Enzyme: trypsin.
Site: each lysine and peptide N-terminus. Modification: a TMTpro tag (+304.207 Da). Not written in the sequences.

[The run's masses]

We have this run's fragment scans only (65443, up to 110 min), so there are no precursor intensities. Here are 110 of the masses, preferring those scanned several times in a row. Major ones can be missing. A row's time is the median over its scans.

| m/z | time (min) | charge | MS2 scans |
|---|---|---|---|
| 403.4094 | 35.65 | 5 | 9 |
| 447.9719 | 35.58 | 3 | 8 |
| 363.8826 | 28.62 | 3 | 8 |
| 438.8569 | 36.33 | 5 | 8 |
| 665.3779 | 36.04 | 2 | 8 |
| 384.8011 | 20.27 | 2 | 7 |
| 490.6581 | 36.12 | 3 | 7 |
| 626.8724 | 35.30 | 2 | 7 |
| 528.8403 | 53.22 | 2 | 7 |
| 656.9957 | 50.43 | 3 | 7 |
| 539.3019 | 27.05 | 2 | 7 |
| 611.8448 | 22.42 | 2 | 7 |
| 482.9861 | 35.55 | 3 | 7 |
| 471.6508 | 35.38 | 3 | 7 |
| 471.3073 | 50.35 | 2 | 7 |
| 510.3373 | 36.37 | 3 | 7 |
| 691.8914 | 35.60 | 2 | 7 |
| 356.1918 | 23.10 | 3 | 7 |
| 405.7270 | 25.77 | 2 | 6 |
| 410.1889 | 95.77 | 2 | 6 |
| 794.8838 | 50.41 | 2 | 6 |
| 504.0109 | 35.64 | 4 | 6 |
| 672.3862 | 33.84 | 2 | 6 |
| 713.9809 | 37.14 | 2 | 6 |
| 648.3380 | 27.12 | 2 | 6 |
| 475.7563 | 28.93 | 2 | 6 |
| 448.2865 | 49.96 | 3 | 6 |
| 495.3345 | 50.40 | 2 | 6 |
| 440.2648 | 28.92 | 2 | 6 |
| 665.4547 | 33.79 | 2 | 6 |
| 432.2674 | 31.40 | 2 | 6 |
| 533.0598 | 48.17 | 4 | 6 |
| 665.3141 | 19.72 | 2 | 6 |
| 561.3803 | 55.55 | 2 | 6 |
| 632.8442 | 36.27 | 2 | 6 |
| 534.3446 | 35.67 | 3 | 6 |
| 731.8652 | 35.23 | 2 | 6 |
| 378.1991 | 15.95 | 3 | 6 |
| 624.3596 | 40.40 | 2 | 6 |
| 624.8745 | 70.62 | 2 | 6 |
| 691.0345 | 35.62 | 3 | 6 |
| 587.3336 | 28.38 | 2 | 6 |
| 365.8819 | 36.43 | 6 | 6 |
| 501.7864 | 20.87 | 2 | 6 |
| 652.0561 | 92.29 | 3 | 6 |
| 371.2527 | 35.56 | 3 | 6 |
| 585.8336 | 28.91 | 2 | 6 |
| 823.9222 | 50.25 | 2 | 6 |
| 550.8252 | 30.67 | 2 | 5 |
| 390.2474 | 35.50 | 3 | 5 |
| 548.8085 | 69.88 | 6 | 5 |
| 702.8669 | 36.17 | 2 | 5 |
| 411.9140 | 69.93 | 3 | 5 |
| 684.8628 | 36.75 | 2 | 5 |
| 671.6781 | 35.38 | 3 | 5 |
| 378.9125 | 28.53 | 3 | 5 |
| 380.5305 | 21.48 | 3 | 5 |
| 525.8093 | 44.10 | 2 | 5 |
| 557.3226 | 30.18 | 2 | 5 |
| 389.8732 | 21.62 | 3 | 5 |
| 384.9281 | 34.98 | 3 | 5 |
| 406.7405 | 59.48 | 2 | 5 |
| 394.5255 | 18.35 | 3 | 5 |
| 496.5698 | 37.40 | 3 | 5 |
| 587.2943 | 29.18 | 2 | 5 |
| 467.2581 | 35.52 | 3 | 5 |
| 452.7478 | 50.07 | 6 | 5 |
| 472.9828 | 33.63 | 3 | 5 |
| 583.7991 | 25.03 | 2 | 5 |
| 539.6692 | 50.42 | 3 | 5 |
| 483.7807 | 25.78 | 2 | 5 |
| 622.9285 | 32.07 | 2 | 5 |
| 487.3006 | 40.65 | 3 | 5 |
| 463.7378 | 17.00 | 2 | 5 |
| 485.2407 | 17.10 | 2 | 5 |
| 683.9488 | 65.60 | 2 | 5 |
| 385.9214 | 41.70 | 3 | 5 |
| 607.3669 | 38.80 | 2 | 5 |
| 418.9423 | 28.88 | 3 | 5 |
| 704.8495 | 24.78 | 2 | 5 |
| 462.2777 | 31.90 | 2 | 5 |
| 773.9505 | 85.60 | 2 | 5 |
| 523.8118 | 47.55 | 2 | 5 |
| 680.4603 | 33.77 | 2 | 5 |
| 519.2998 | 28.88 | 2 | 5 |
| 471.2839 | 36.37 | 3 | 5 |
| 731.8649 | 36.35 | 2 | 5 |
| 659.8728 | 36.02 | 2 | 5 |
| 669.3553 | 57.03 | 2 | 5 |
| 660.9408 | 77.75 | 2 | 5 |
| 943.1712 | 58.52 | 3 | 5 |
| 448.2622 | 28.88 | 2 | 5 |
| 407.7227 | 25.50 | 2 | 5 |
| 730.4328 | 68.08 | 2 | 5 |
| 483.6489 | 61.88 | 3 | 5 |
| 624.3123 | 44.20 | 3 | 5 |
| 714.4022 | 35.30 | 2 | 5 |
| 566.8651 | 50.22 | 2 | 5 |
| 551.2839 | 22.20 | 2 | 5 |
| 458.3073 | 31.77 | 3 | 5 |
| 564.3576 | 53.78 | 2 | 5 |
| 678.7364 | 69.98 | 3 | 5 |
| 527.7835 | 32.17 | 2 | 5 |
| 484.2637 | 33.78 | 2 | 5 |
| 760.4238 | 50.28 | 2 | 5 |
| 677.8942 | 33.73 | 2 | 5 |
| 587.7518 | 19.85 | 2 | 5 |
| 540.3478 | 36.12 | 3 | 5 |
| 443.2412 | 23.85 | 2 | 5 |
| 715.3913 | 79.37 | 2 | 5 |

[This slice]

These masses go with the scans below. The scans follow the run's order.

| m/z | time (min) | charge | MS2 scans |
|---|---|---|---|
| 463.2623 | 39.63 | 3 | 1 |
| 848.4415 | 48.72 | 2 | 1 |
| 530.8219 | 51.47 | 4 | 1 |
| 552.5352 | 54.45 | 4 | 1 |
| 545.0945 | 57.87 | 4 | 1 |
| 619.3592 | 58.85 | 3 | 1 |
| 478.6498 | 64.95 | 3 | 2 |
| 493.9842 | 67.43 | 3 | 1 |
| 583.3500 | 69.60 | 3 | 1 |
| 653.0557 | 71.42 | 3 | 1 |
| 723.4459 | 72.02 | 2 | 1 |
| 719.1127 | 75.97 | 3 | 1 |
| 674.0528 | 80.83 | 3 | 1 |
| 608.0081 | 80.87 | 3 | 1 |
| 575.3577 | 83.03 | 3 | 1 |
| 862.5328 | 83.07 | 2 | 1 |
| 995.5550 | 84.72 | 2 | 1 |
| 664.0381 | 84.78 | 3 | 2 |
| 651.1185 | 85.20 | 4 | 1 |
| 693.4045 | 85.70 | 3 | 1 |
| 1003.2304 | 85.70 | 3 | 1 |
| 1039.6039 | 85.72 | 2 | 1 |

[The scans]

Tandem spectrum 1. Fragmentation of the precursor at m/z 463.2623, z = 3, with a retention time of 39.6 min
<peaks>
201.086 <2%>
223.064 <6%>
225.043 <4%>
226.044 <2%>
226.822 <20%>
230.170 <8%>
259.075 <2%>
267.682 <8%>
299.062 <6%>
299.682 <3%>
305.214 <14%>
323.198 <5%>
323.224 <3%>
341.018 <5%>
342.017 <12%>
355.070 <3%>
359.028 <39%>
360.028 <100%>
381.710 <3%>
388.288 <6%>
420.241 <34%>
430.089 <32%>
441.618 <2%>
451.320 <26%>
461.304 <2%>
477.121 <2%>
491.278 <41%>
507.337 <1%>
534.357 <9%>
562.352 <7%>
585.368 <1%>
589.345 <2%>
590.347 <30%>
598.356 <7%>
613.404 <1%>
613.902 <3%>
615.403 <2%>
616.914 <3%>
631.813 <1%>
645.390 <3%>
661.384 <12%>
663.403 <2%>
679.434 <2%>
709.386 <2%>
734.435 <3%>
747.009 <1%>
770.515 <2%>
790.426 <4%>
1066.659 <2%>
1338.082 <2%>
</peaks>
Assignment: DAVAEM[+15.9949]K, 99%
Fragment matches:
267.682 y2-CH4SO++
299.682 y2++
305.214 tag ion
420.241 b1
451.320 y1
491.278 b2
534.357 y2-CH4SO
562.352 a3
590.347 b3
598.356 y2
661.384 b4
663.403 y3-CH4SO
709.386 y3-H2O
734.435 y4-CH4SO
790.426 b5

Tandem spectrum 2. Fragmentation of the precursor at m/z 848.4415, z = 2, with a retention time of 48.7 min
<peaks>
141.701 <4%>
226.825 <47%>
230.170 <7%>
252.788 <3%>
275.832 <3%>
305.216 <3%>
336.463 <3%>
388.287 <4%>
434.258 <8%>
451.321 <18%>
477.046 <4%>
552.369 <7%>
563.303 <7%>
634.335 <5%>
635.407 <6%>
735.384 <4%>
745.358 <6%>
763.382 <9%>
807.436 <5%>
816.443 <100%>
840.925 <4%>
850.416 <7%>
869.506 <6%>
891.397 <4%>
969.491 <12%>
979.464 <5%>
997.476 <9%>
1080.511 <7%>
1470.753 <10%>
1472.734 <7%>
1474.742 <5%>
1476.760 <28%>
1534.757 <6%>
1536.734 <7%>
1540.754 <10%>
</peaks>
Assignment: EEAESFM[+15.9949]TK, 99%
Fragment matches:
305.216 tag ion
434.258 b1
451.321 y1
552.369 y2
563.303 b2
634.335 b3
635.407 y3-CH4SO
735.384 a4
763.382 b4
816.443 p-CH4SO++
850.416 b5
869.506 y5-CH4SO
969.491 a6
979.464 b6-H2O
997.476 b6

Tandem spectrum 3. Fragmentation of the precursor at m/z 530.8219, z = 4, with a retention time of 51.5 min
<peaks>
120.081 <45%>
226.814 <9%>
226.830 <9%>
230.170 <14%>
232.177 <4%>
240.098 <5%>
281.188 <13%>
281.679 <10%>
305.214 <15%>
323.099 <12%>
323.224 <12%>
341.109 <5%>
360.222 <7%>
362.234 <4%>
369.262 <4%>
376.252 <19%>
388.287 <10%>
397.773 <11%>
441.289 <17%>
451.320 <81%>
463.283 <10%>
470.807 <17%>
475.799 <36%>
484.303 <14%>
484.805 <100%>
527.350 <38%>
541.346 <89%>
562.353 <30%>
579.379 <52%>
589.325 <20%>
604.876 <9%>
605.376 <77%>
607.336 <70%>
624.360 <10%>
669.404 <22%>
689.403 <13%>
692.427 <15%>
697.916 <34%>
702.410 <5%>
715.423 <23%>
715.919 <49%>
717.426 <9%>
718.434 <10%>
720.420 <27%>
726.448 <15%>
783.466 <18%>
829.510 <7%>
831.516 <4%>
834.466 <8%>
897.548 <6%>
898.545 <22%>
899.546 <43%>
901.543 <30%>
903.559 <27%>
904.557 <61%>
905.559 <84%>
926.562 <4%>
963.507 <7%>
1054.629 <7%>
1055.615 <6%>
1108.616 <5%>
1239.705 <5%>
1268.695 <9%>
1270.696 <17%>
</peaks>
Assignment: KGSSLQQGFQK, 99%
Fragment matches:
120.081 Imm-F
281.679 y2-NH3++
305.214 tag ion
369.262 b1++
397.773 b2++
441.289 b3++
451.320 y1
475.799 b4-H2O++
484.805 b4++
541.346 b5++
562.353 y2-NH3
579.379 y2
605.376 b6++
669.404 b7++
689.403 b8-NH3++
697.916 b8++
726.448 y3
783.466 y4
1239.705 y8

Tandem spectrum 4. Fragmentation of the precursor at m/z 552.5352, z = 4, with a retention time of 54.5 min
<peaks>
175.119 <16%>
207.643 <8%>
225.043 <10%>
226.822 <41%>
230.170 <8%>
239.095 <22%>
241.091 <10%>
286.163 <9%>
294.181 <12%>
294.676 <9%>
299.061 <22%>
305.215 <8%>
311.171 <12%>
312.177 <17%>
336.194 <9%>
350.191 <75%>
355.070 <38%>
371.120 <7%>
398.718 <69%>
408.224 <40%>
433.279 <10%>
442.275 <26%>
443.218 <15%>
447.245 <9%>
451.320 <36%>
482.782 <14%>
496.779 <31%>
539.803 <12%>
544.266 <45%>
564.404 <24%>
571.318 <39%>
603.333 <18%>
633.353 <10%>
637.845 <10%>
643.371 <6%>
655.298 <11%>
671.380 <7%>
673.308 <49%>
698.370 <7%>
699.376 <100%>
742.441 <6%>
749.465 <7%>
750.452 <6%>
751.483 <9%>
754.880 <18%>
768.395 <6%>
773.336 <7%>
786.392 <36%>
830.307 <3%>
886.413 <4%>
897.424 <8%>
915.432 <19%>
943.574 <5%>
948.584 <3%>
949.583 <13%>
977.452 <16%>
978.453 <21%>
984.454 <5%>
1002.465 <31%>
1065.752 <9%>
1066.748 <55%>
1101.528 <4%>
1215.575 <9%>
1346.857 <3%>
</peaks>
Assignment: HEQPPVNVSELETMHR, 99%
Fragment matches:
175.119 y1
286.163 b2++
294.181 int. PPV
305.215 tag ion
311.171 int. PVN
312.177 y2
350.191 b3++
398.718 b4++
408.224 int. PPVN
442.275 b1
443.218 y3
447.245 b5++
496.779 b6++
544.266 y4
571.318 b2
603.333 b8++
637.845 b9-H2O++
655.298 y5-H2O
671.380 a3
673.308 y5
699.376 b3
754.880 y13++
786.392 y6
897.424 y7-H2O
915.432 y7
984.454 y8-H2O
1002.465 y8
1101.528 y9
1215.575 y10

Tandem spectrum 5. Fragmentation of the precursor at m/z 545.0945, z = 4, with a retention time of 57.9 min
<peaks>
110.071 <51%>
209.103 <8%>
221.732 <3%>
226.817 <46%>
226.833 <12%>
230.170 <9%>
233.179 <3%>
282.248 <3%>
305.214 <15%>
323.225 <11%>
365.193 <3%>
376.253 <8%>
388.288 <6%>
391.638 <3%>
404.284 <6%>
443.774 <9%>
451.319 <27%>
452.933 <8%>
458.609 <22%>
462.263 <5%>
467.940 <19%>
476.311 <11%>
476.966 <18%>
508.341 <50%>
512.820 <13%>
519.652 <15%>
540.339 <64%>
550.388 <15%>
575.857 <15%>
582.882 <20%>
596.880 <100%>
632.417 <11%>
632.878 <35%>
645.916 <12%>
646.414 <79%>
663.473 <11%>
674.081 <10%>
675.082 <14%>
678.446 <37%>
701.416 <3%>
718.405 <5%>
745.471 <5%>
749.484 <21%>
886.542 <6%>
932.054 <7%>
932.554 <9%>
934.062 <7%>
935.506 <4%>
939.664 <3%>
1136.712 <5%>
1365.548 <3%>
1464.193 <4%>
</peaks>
Assignment: VDKAGIVHAGIGK, 99%
Fragment matches:
110.071 Imm-H
209.103 int. HA
305.214 tag ion
365.193 int. VHAG
404.284 b1
443.774 y6++
451.319 y1
476.311 b3++
476.966 b8+++
508.341 y2
519.652 b10+++
540.339 b5++
596.880 b6++
646.414 b7++
678.446 y4
749.484 y5
886.542 y6

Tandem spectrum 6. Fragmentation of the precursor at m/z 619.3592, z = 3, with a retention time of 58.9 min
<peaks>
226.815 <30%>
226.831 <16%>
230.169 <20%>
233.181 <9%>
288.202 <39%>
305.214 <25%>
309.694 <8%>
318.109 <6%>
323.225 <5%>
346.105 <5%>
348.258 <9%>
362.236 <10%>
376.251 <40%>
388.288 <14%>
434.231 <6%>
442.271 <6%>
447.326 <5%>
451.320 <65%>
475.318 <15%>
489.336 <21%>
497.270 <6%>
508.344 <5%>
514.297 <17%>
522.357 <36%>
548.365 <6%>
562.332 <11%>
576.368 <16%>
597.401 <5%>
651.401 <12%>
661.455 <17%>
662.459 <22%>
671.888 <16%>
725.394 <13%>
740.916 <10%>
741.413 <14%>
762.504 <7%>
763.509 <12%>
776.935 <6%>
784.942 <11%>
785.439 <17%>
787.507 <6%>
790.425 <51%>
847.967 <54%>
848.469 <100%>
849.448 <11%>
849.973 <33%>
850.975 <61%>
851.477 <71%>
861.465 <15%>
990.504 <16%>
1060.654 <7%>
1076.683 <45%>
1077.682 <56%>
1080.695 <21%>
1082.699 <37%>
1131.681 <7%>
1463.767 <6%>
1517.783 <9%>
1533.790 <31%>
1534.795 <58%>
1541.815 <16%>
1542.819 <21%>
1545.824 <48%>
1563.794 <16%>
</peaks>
Assignment: AWYAKNPELR, 75%
Fragment matches:
288.202 y2
305.214 tag ion
348.258 a1
376.251 b1
497.270 y4-NH3
514.297 y4
562.332 b2
671.888 b6++
725.394 b3
740.916 y9++
741.413 y9++ 13C
784.942 b8++
785.439 b8++ 13C
1060.654 y6
1131.681 y7

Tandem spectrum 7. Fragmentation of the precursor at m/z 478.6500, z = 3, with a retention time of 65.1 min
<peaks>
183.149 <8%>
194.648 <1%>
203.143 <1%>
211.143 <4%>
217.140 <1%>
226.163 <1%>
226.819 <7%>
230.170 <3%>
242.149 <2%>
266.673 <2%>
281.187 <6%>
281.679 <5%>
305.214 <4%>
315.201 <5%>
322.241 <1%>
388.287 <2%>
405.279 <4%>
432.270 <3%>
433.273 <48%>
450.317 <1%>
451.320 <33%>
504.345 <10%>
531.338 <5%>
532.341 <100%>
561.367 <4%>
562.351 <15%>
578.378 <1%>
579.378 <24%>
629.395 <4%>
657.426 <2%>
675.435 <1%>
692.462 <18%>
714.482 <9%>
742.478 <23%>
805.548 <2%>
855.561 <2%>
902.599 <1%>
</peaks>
Assignment: QVPILQK, 99%
Fragment matches:
183.149 int. PI-CO
211.143 int. PI
226.163 y1++
242.149 int. LQ
281.679 y2-NH3++
305.214 tag ion
405.279 a1
433.273 b1
451.320 y1
504.345 a2
532.341 b2
561.367 y2-H2O
562.351 y2-NH3
579.378 y2
629.395 b3
675.435 y3-NH3
692.462 y3
714.482 a4
742.478 b4
805.548 y4
855.561 b5
902.599 y5

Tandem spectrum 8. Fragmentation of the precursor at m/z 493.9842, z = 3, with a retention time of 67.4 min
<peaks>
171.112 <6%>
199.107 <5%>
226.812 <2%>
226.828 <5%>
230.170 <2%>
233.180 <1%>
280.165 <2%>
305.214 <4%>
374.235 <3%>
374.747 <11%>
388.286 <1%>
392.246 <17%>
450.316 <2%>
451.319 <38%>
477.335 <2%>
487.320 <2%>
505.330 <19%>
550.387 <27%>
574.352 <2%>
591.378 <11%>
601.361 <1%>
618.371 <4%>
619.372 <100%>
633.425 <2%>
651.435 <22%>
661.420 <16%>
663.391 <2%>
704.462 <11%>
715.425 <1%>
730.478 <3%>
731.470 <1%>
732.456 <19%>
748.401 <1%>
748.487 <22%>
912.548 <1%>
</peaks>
Assignment: SLNIPTVK, 99%
Fragment matches:
171.112 int. PT-CO
199.107 int. PT
305.214 tag ion
374.747 y4++
392.246 b1
451.319 y1
477.335 a2
487.320 b2-H2O
505.330 b2
550.387 y2
591.378 a3
601.361 b3-H2O
619.372 b3
633.425 y3-H2O
651.435 y3
704.462 a4
715.425 b4-NH3
730.478 y4-H2O
732.456 b4
748.487 y4
912.548 b6-H2O

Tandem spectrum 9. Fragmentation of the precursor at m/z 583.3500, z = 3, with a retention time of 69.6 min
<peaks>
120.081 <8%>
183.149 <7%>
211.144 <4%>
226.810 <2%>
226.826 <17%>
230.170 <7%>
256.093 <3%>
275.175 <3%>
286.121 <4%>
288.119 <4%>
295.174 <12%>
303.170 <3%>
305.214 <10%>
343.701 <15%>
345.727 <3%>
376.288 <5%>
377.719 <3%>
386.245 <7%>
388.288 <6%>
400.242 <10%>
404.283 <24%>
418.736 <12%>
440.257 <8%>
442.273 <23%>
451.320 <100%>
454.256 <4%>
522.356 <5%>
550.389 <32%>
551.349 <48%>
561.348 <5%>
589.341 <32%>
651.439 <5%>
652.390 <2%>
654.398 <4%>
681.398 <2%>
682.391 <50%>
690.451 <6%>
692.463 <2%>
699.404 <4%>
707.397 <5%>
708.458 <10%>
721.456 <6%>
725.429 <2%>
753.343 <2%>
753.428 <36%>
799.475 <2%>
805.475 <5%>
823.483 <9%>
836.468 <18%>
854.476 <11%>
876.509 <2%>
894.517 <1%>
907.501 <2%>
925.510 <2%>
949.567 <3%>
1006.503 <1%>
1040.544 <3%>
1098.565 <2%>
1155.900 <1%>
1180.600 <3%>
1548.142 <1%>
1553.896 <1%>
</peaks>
Assignment: HFPILDGNVK, 99%
Fragment matches:
120.081 Imm-F
183.149 int. PI-CO
211.144 int. PI
295.174 b2++
305.214 tag ion
343.701 b3++
400.242 b4++
442.273 b1
451.320 y1
550.389 y2
561.348 a2
589.341 b2
721.456 y4
799.475 b4
949.567 y6

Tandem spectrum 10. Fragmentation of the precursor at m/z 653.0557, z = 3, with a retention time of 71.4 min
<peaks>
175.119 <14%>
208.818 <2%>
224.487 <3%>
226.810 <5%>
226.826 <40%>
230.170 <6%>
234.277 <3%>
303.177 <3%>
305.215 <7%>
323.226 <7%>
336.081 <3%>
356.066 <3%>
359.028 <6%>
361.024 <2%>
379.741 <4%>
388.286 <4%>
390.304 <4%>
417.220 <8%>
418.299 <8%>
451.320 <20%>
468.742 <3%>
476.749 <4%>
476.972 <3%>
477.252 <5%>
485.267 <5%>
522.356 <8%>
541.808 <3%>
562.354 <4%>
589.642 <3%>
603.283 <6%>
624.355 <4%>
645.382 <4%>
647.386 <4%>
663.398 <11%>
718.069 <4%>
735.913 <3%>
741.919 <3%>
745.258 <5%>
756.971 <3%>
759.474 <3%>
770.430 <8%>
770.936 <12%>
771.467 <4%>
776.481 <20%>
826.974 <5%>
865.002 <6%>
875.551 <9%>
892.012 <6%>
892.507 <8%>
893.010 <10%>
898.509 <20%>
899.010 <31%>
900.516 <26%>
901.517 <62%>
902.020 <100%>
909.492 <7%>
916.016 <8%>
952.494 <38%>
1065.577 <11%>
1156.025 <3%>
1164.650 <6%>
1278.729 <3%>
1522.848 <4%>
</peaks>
Assignment: LGSTLVIPLRGENQR, 99%
Fragment matches:
175.119 y1
303.177 y2
305.215 tag ion
390.304 a1
417.220 y3
418.299 b1
476.749 y8-NH3++
485.267 y8++
541.808 y9++
562.354 b3
603.283 y5
645.382 b4-H2O
647.386 p-NH3+++
663.398 b4
741.919 y13++
770.430 y14++
770.936 y14++ 13C
776.481 b5
875.551 b6
892.012 b14++
892.507 b14++ 13C
893.010 b14++ 13C2
952.494 y8-NH3
1065.577 y9-NH3
1164.650 y10-NH3
1522.848 y14-NH3

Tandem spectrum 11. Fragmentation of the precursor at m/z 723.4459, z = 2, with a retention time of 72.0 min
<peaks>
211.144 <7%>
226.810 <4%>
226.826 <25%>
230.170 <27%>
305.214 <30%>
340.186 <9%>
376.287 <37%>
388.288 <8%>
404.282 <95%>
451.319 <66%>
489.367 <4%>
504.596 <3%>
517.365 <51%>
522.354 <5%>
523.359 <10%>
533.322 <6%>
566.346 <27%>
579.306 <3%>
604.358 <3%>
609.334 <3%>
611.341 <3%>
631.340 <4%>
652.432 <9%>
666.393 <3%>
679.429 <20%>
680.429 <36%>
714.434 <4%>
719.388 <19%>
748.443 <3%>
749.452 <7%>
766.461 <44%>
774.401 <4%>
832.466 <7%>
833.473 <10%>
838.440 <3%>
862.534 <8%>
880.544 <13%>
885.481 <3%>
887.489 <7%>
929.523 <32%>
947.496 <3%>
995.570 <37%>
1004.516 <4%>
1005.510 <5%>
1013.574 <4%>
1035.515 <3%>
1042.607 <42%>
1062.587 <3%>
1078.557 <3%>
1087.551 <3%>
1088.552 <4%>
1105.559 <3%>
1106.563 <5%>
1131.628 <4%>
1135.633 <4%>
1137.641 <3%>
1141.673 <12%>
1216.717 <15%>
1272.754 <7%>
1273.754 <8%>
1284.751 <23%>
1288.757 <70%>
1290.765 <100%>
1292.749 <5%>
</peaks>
Assignment: VLYSLDK, 99%
Fragment matches:
305.214 tag ion
376.287 a1
404.282 b1
451.319 y1
489.367 a2
517.365 b2
566.346 y2
652.432 a3
679.429 y3
680.429 b3
714.434 p-H2O++
748.443 y4-H2O
749.452 b4-H2O
766.461 y4
862.534 b5-H2O
880.544 b5
929.523 y5
995.570 b6
1042.607 y6

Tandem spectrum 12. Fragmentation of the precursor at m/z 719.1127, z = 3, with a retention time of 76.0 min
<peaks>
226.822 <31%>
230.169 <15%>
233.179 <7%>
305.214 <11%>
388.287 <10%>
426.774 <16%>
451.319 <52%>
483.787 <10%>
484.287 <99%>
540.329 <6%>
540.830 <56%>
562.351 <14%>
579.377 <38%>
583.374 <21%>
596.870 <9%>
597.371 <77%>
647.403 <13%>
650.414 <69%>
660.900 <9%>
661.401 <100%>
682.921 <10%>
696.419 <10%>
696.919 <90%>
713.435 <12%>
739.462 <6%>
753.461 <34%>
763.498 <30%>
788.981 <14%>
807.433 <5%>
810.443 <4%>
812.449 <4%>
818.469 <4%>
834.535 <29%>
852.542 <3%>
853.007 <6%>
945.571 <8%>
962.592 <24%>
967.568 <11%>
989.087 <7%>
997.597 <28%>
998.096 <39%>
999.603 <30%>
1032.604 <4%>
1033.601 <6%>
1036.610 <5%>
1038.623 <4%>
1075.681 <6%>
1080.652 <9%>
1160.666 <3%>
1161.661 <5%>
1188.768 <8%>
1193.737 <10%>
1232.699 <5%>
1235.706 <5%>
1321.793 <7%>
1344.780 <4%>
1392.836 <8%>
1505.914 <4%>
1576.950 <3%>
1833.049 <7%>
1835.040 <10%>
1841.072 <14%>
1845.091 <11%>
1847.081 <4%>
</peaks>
Assignment: KDDLIQALAQK, 99%
Fragment matches:
305.214 tag ion
426.774 b2++
451.319 y1
484.287 b3++
540.830 b4++
562.351 y2-NH3
579.377 y2
597.371 b5++
650.414 y3
661.401 b6++
696.919 b7++
713.435 p-NH3+++
753.461 b8++
763.498 y4
788.981 b9++
834.535 y5
852.542 b2
853.007 b10++
945.571 y6-NH3
962.592 y6
967.568 b3
1075.681 y7
1080.652 b4
1188.768 y8
1193.737 b5
1321.793 b6
1392.836 b7
1505.914 b8
1576.950 b9

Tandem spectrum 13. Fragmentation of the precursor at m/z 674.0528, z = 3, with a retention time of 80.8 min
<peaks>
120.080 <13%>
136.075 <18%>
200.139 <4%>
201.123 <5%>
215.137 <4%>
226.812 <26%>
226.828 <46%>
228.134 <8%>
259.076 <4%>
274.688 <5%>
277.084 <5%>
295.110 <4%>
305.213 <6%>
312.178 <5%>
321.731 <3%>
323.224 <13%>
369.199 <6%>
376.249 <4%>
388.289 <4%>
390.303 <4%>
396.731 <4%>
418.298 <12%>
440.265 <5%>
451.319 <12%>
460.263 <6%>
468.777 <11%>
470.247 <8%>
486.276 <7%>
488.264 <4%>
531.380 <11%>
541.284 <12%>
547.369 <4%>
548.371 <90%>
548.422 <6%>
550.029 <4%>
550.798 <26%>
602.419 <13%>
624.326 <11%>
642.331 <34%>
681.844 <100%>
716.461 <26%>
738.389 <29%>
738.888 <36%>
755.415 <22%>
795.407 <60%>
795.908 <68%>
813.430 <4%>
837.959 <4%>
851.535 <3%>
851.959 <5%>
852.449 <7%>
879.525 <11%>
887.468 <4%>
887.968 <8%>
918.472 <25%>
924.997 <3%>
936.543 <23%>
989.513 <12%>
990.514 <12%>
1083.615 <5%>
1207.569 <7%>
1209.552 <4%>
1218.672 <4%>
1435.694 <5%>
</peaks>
Assignment: IIANYGFM[+15.9949]EIPK, 99%
Fragment matches:
120.080 Imm-F
136.075 Imm-Y
274.688 y2++
305.213 tag ion
390.303 a1
418.298 b1
451.319 y1
460.263 y5-H2O++
531.380 b2
548.371 y2
602.419 b3
716.461 b4
879.525 b5
936.543 b6
1083.615 b7

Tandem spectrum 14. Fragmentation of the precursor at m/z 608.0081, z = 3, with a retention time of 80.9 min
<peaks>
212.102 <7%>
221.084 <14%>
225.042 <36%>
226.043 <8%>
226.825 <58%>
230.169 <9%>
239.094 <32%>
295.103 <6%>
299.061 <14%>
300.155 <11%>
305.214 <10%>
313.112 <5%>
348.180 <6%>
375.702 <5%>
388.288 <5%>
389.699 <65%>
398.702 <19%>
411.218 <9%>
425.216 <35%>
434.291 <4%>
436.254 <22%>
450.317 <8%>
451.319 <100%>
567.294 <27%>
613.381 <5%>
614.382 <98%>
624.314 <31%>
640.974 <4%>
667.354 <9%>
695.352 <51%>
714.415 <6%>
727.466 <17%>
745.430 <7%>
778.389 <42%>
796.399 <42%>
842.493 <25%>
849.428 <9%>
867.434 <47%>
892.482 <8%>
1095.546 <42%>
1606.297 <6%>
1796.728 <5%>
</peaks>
Assignment: MMGATALDLYK, 99%
Fragment matches:
300.155 int. ALD
305.214 tag ion
434.291 y1-NH3
436.254 b1
451.319 y1
567.294 b2
614.382 y2
624.314 b3
667.354 a4
695.352 b4
727.466 y3
778.389 b5-H2O
796.399 b5
842.493 y4
849.428 b6-H2O
867.434 b6
1095.546 b8

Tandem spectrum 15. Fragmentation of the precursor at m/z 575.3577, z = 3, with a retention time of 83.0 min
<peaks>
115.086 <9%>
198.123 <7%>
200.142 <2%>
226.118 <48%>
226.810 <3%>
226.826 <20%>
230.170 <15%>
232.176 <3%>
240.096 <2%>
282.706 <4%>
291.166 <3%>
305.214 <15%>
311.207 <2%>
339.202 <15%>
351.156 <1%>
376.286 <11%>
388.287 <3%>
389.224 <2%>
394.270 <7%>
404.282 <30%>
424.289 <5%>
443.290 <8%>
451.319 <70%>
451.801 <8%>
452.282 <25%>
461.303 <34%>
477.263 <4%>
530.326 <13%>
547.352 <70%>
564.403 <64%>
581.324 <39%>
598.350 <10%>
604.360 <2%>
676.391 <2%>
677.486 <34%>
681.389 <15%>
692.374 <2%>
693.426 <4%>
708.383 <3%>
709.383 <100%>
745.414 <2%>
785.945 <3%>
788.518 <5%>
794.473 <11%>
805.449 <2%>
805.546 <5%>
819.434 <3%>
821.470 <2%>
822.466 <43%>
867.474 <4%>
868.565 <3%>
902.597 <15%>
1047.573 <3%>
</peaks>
Assignment: FEQIPQILK, 99%
Fragment matches:
198.123 int. PQ-CO
226.118 int. PQ
282.706 y2++
305.214 tag ion
339.202 int. QIP
424.289 a1
443.290 y5-NH3++
451.319 y1
451.801 y5++
452.282 b1
564.403 y2
581.324 b2
677.486 y3
681.389 a3
709.383 b3
788.518 y4-NH3
794.473 a4
805.546 y4
822.466 b4
902.597 y5
1047.573 b6

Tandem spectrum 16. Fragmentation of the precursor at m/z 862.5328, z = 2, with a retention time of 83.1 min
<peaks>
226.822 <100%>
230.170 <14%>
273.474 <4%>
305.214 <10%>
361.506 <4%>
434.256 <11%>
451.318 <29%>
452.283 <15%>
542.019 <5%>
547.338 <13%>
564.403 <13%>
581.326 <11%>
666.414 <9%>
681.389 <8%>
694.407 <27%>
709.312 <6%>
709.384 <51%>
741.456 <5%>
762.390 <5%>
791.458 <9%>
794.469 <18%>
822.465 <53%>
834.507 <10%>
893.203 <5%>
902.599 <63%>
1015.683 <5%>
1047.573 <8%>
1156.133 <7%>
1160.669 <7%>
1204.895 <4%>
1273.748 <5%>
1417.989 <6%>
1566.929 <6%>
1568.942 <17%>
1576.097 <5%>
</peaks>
Same neutral mass as scan 15, at another charge and at about the same time. Shared peaks include that scan's b1, b2, b3, b4, b6, y1, y2 and y5.
Assignment: FEQIPQILK, 99%
Fragment matches:
305.214 tag ion
451.318 y1
452.283 b1
564.403 y2
581.326 b2
681.389 a3
709.384 b3
794.469 a4
822.465 b4
902.599 y5
1015.683 y6
1047.573 b6
1160.669 b7
1273.748 b8

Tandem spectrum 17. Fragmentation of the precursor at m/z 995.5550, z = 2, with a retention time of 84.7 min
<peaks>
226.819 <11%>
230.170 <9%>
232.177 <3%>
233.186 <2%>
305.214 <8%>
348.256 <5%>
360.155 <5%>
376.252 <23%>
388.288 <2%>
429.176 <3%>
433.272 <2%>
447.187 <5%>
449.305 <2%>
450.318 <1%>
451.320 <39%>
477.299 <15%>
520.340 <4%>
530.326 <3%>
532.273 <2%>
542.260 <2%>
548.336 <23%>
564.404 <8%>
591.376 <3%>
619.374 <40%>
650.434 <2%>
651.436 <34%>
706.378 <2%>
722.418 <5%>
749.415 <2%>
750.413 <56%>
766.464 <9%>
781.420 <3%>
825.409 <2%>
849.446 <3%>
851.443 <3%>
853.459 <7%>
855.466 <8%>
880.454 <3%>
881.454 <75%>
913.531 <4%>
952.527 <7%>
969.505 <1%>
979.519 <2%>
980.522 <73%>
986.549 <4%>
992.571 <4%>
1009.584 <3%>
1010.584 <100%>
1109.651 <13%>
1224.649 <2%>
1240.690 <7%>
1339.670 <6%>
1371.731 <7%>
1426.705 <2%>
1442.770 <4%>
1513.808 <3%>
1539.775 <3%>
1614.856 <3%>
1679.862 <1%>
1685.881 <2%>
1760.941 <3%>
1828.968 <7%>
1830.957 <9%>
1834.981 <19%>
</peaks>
Assignment: ATAAMMVPFDSIK, 99%
Fragment matches:
305.214 tag ion
348.256 a1
360.155 int. PFD
376.252 b1
447.187 int. PFDS
449.305 a2
451.320 y1
477.299 b2
520.340 a3
530.326 b3-H2O
548.336 b3
564.404 y2
591.376 a4
619.374 b4
651.436 y3
722.418 a5
750.413 b5
766.464 y4
853.459 a6
881.454 b6
913.531 y5
952.527 a7
980.522 b7
986.549 p-H2O++
992.571 y6-H2O
1010.584 y6
1109.651 y7
1224.649 b9
1240.690 y8
1339.670 b10
1371.731 y9
1426.705 b11
1442.770 y10
1513.808 y11
1539.775 b12
1614.856 y12

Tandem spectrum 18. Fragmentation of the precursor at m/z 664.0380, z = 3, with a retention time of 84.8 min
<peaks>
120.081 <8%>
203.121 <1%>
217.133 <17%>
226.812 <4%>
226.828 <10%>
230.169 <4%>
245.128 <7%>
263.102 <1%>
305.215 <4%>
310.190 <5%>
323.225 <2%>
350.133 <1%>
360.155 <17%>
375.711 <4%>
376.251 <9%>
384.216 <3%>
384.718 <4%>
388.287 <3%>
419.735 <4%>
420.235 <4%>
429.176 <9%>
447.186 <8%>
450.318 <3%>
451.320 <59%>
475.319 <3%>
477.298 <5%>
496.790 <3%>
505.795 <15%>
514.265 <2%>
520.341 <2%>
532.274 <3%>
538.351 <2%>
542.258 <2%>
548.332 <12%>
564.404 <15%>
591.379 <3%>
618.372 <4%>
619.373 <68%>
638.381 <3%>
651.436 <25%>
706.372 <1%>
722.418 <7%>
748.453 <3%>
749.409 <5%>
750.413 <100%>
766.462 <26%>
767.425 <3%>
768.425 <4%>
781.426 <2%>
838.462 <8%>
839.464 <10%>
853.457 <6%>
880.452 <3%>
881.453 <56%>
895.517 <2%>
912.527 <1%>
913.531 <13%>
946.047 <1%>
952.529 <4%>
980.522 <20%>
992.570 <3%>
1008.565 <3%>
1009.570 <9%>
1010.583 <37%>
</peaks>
Same neutral mass as scan 17, in a different charge state and at about the same time. Shared peaks include that scan's b6, b7, y1, y2, y3, y4, y5 and y6.
Assignment: ATAAMMVPFDSIK, 99%
Fragment matches:
120.081 Imm-F
217.133 int. PF-CO
245.128 int. PF
263.102 int. FD
305.215 tag ion
350.133 int. FDS
360.155 int. PFD
376.251 b1
447.186 int. PFDS
451.320 y1
477.298 b2
496.790 y6-H2O++
505.795 y6++
520.341 a3
548.332 b3
564.404 y2
591.379 a4
619.373 b4
651.436 y3
722.418 a5
748.453 y4-H2O
750.413 b5
766.462 y4
853.457 a6
881.453 b6
895.517 y5-H2O
913.531 y5
952.529 a7
980.522 b7
992.570 y6-H2O
1010.583 y6

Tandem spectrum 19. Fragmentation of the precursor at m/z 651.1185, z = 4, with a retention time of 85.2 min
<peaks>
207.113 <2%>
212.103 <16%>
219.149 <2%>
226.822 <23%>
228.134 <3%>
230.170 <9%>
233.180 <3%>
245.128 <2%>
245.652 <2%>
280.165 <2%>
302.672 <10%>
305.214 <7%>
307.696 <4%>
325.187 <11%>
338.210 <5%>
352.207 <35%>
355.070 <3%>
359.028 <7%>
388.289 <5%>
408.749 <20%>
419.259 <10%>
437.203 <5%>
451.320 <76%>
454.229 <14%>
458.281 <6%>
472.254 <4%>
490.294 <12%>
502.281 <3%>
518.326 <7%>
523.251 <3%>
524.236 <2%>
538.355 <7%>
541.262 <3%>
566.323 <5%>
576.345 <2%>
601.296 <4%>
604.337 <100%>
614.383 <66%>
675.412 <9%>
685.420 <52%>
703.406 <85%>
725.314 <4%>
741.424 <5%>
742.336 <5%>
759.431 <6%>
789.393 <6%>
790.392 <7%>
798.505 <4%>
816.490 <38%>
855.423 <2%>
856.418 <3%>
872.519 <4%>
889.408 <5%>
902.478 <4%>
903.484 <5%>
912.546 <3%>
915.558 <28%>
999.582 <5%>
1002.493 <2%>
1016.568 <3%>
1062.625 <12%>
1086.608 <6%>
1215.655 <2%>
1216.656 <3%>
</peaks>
Assignment: GGANVLVFPNLESSNIAYK, 99%
Fragment matches:
212.103 int. PN
228.134 int. NL
245.128 int. FP
305.214 tag ion
307.696 y2++
325.187 int. PNL
419.259 b2
451.320 y1
454.229 int. PNLE
472.254 int. FPNL
490.294 b3
541.262 int. PNLES
576.345 a4
604.337 b4
614.383 y2
675.412 a5
685.420 y3
703.406 b5
798.505 y4
816.490 b6
912.546 y5
915.558 b7
999.582 y6
1062.625 b8
1086.608 y7
1215.655 y8
1216.656 y8 13C

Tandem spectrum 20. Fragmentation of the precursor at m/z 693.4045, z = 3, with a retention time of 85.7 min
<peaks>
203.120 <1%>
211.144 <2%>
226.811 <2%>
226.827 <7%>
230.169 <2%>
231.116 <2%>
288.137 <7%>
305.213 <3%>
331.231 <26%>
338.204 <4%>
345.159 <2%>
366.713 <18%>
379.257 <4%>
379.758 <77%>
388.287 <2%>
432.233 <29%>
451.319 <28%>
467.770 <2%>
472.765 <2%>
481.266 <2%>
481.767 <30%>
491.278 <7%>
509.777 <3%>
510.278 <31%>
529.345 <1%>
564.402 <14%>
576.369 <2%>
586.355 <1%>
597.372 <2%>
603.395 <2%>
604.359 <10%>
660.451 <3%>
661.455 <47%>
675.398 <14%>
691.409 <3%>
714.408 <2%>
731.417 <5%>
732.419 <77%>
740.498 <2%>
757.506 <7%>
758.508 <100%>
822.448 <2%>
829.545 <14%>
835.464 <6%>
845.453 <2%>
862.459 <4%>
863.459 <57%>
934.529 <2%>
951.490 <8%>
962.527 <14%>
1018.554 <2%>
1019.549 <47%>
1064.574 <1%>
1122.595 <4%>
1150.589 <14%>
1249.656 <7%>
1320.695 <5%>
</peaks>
Assignment: GEIAGMVGMVAPPLK, 99%
Fragment matches:
203.120 int. MV-CO
211.144 int. PL
231.116 int. MV
288.137 int. GMV
305.213 tag ion
331.231 y3++
345.159 int. GMVG
379.758 y4++
451.319 y1
491.278 b2
564.402 y2
576.369 a3
586.355 b3-H2O
604.359 b3
661.455 y3
675.398 b4
714.408 b5-H2O
732.419 b5
740.498 y4-H2O
758.508 y4
829.545 y5
835.464 a6
845.453 b6-H2O
863.459 b6
934.529 a7
962.527 b7
1019.549 b8
1122.595 a9
1150.589 b9
1249.656 b10
1320.695 b11

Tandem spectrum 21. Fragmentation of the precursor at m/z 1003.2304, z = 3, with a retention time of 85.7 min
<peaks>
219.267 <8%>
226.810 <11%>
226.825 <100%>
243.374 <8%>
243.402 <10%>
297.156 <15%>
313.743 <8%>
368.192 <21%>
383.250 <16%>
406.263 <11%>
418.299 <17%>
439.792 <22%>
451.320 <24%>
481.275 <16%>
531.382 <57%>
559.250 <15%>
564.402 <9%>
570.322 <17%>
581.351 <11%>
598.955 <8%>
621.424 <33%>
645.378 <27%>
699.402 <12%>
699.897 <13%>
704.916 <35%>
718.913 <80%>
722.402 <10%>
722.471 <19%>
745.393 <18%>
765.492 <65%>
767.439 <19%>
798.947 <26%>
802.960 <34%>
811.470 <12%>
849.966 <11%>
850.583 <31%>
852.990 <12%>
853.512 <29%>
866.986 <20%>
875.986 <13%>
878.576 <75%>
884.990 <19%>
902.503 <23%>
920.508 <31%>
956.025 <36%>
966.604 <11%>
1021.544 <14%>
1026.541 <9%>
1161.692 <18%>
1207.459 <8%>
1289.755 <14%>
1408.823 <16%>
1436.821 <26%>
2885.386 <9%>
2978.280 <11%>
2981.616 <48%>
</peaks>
Assignment: TAPKFEDQATAAAMLMTGIK, 99%
Fragment matches:
406.263 b1
451.320 y1
564.402 y2
621.424 y3
699.402 b7++
699.897 b7++ 13C
722.471 y4
798.947 b9++
853.512 y5
875.986 b11-H2O++
884.990 b11++
920.508 b12++
956.025 b13++
966.604 y6
1021.544 b14++

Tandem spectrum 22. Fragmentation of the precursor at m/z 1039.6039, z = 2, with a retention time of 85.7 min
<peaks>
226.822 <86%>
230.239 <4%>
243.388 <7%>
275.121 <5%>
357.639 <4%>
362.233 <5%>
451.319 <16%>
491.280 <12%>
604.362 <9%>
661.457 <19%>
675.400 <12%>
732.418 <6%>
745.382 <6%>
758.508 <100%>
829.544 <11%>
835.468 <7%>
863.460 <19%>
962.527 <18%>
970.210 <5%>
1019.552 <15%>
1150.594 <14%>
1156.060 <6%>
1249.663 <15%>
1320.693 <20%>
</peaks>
The same neutral mass as scan 20, at another charge and at about the same time. Shared peaks include scan 20's b8, b9, b10, b11, y1, y3, y4 and y5.
Assignment: GEIAGMVGMVAPPLK, 99%
Fragment matches:
362.233 b1
451.319 y1
491.280 b2
604.362 b3
661.457 y3
675.400 b4
732.418 b5
758.508 y4
829.544 y5
835.468 a6
863.460 b6
962.527 b7
1019.552 b8
1150.594 b9
1249.663 b10
1320.693 b11

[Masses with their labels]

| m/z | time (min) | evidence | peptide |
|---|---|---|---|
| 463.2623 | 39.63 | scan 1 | DAVAEM[+15.9949]K |
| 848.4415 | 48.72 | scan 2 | EEAESFM[+15.9949]TK |
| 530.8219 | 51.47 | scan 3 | KGSSLQQGFQK |
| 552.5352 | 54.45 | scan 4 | HEQPPVNVSELETMHR |
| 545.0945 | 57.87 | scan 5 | VDKAGIVHAGIGK |
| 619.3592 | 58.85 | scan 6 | AWYAKNPELR (uncertain) |
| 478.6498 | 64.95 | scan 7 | QVPILQK |
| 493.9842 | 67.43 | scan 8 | SLNIPTVK |
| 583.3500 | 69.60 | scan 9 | HFPILDGNVK |
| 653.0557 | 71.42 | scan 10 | LGSTLVIPLRGENQR |
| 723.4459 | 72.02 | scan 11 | VLYSLDK |
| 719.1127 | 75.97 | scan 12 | KDDLIQALAQK |
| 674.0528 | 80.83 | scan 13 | IIANYGFM[+15.9949]EIPK |
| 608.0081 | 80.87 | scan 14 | MMGATALDLYK |
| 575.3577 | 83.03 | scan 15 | FEQIPQILK |
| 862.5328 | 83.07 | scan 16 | FEQIPQILK |
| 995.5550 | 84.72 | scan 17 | ATAAMMVPFDSIK |
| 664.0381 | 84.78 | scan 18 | ATAAMMVPFDSIK |
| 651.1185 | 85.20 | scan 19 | GGANVLVFPNLESSNIAYK |
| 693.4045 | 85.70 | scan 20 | GEIAGMVGMVAPPLK |
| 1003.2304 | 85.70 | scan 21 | TAPKFEDQATAAAMLMTGIK |
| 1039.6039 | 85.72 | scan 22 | GEIAGMVGMVAPPLK |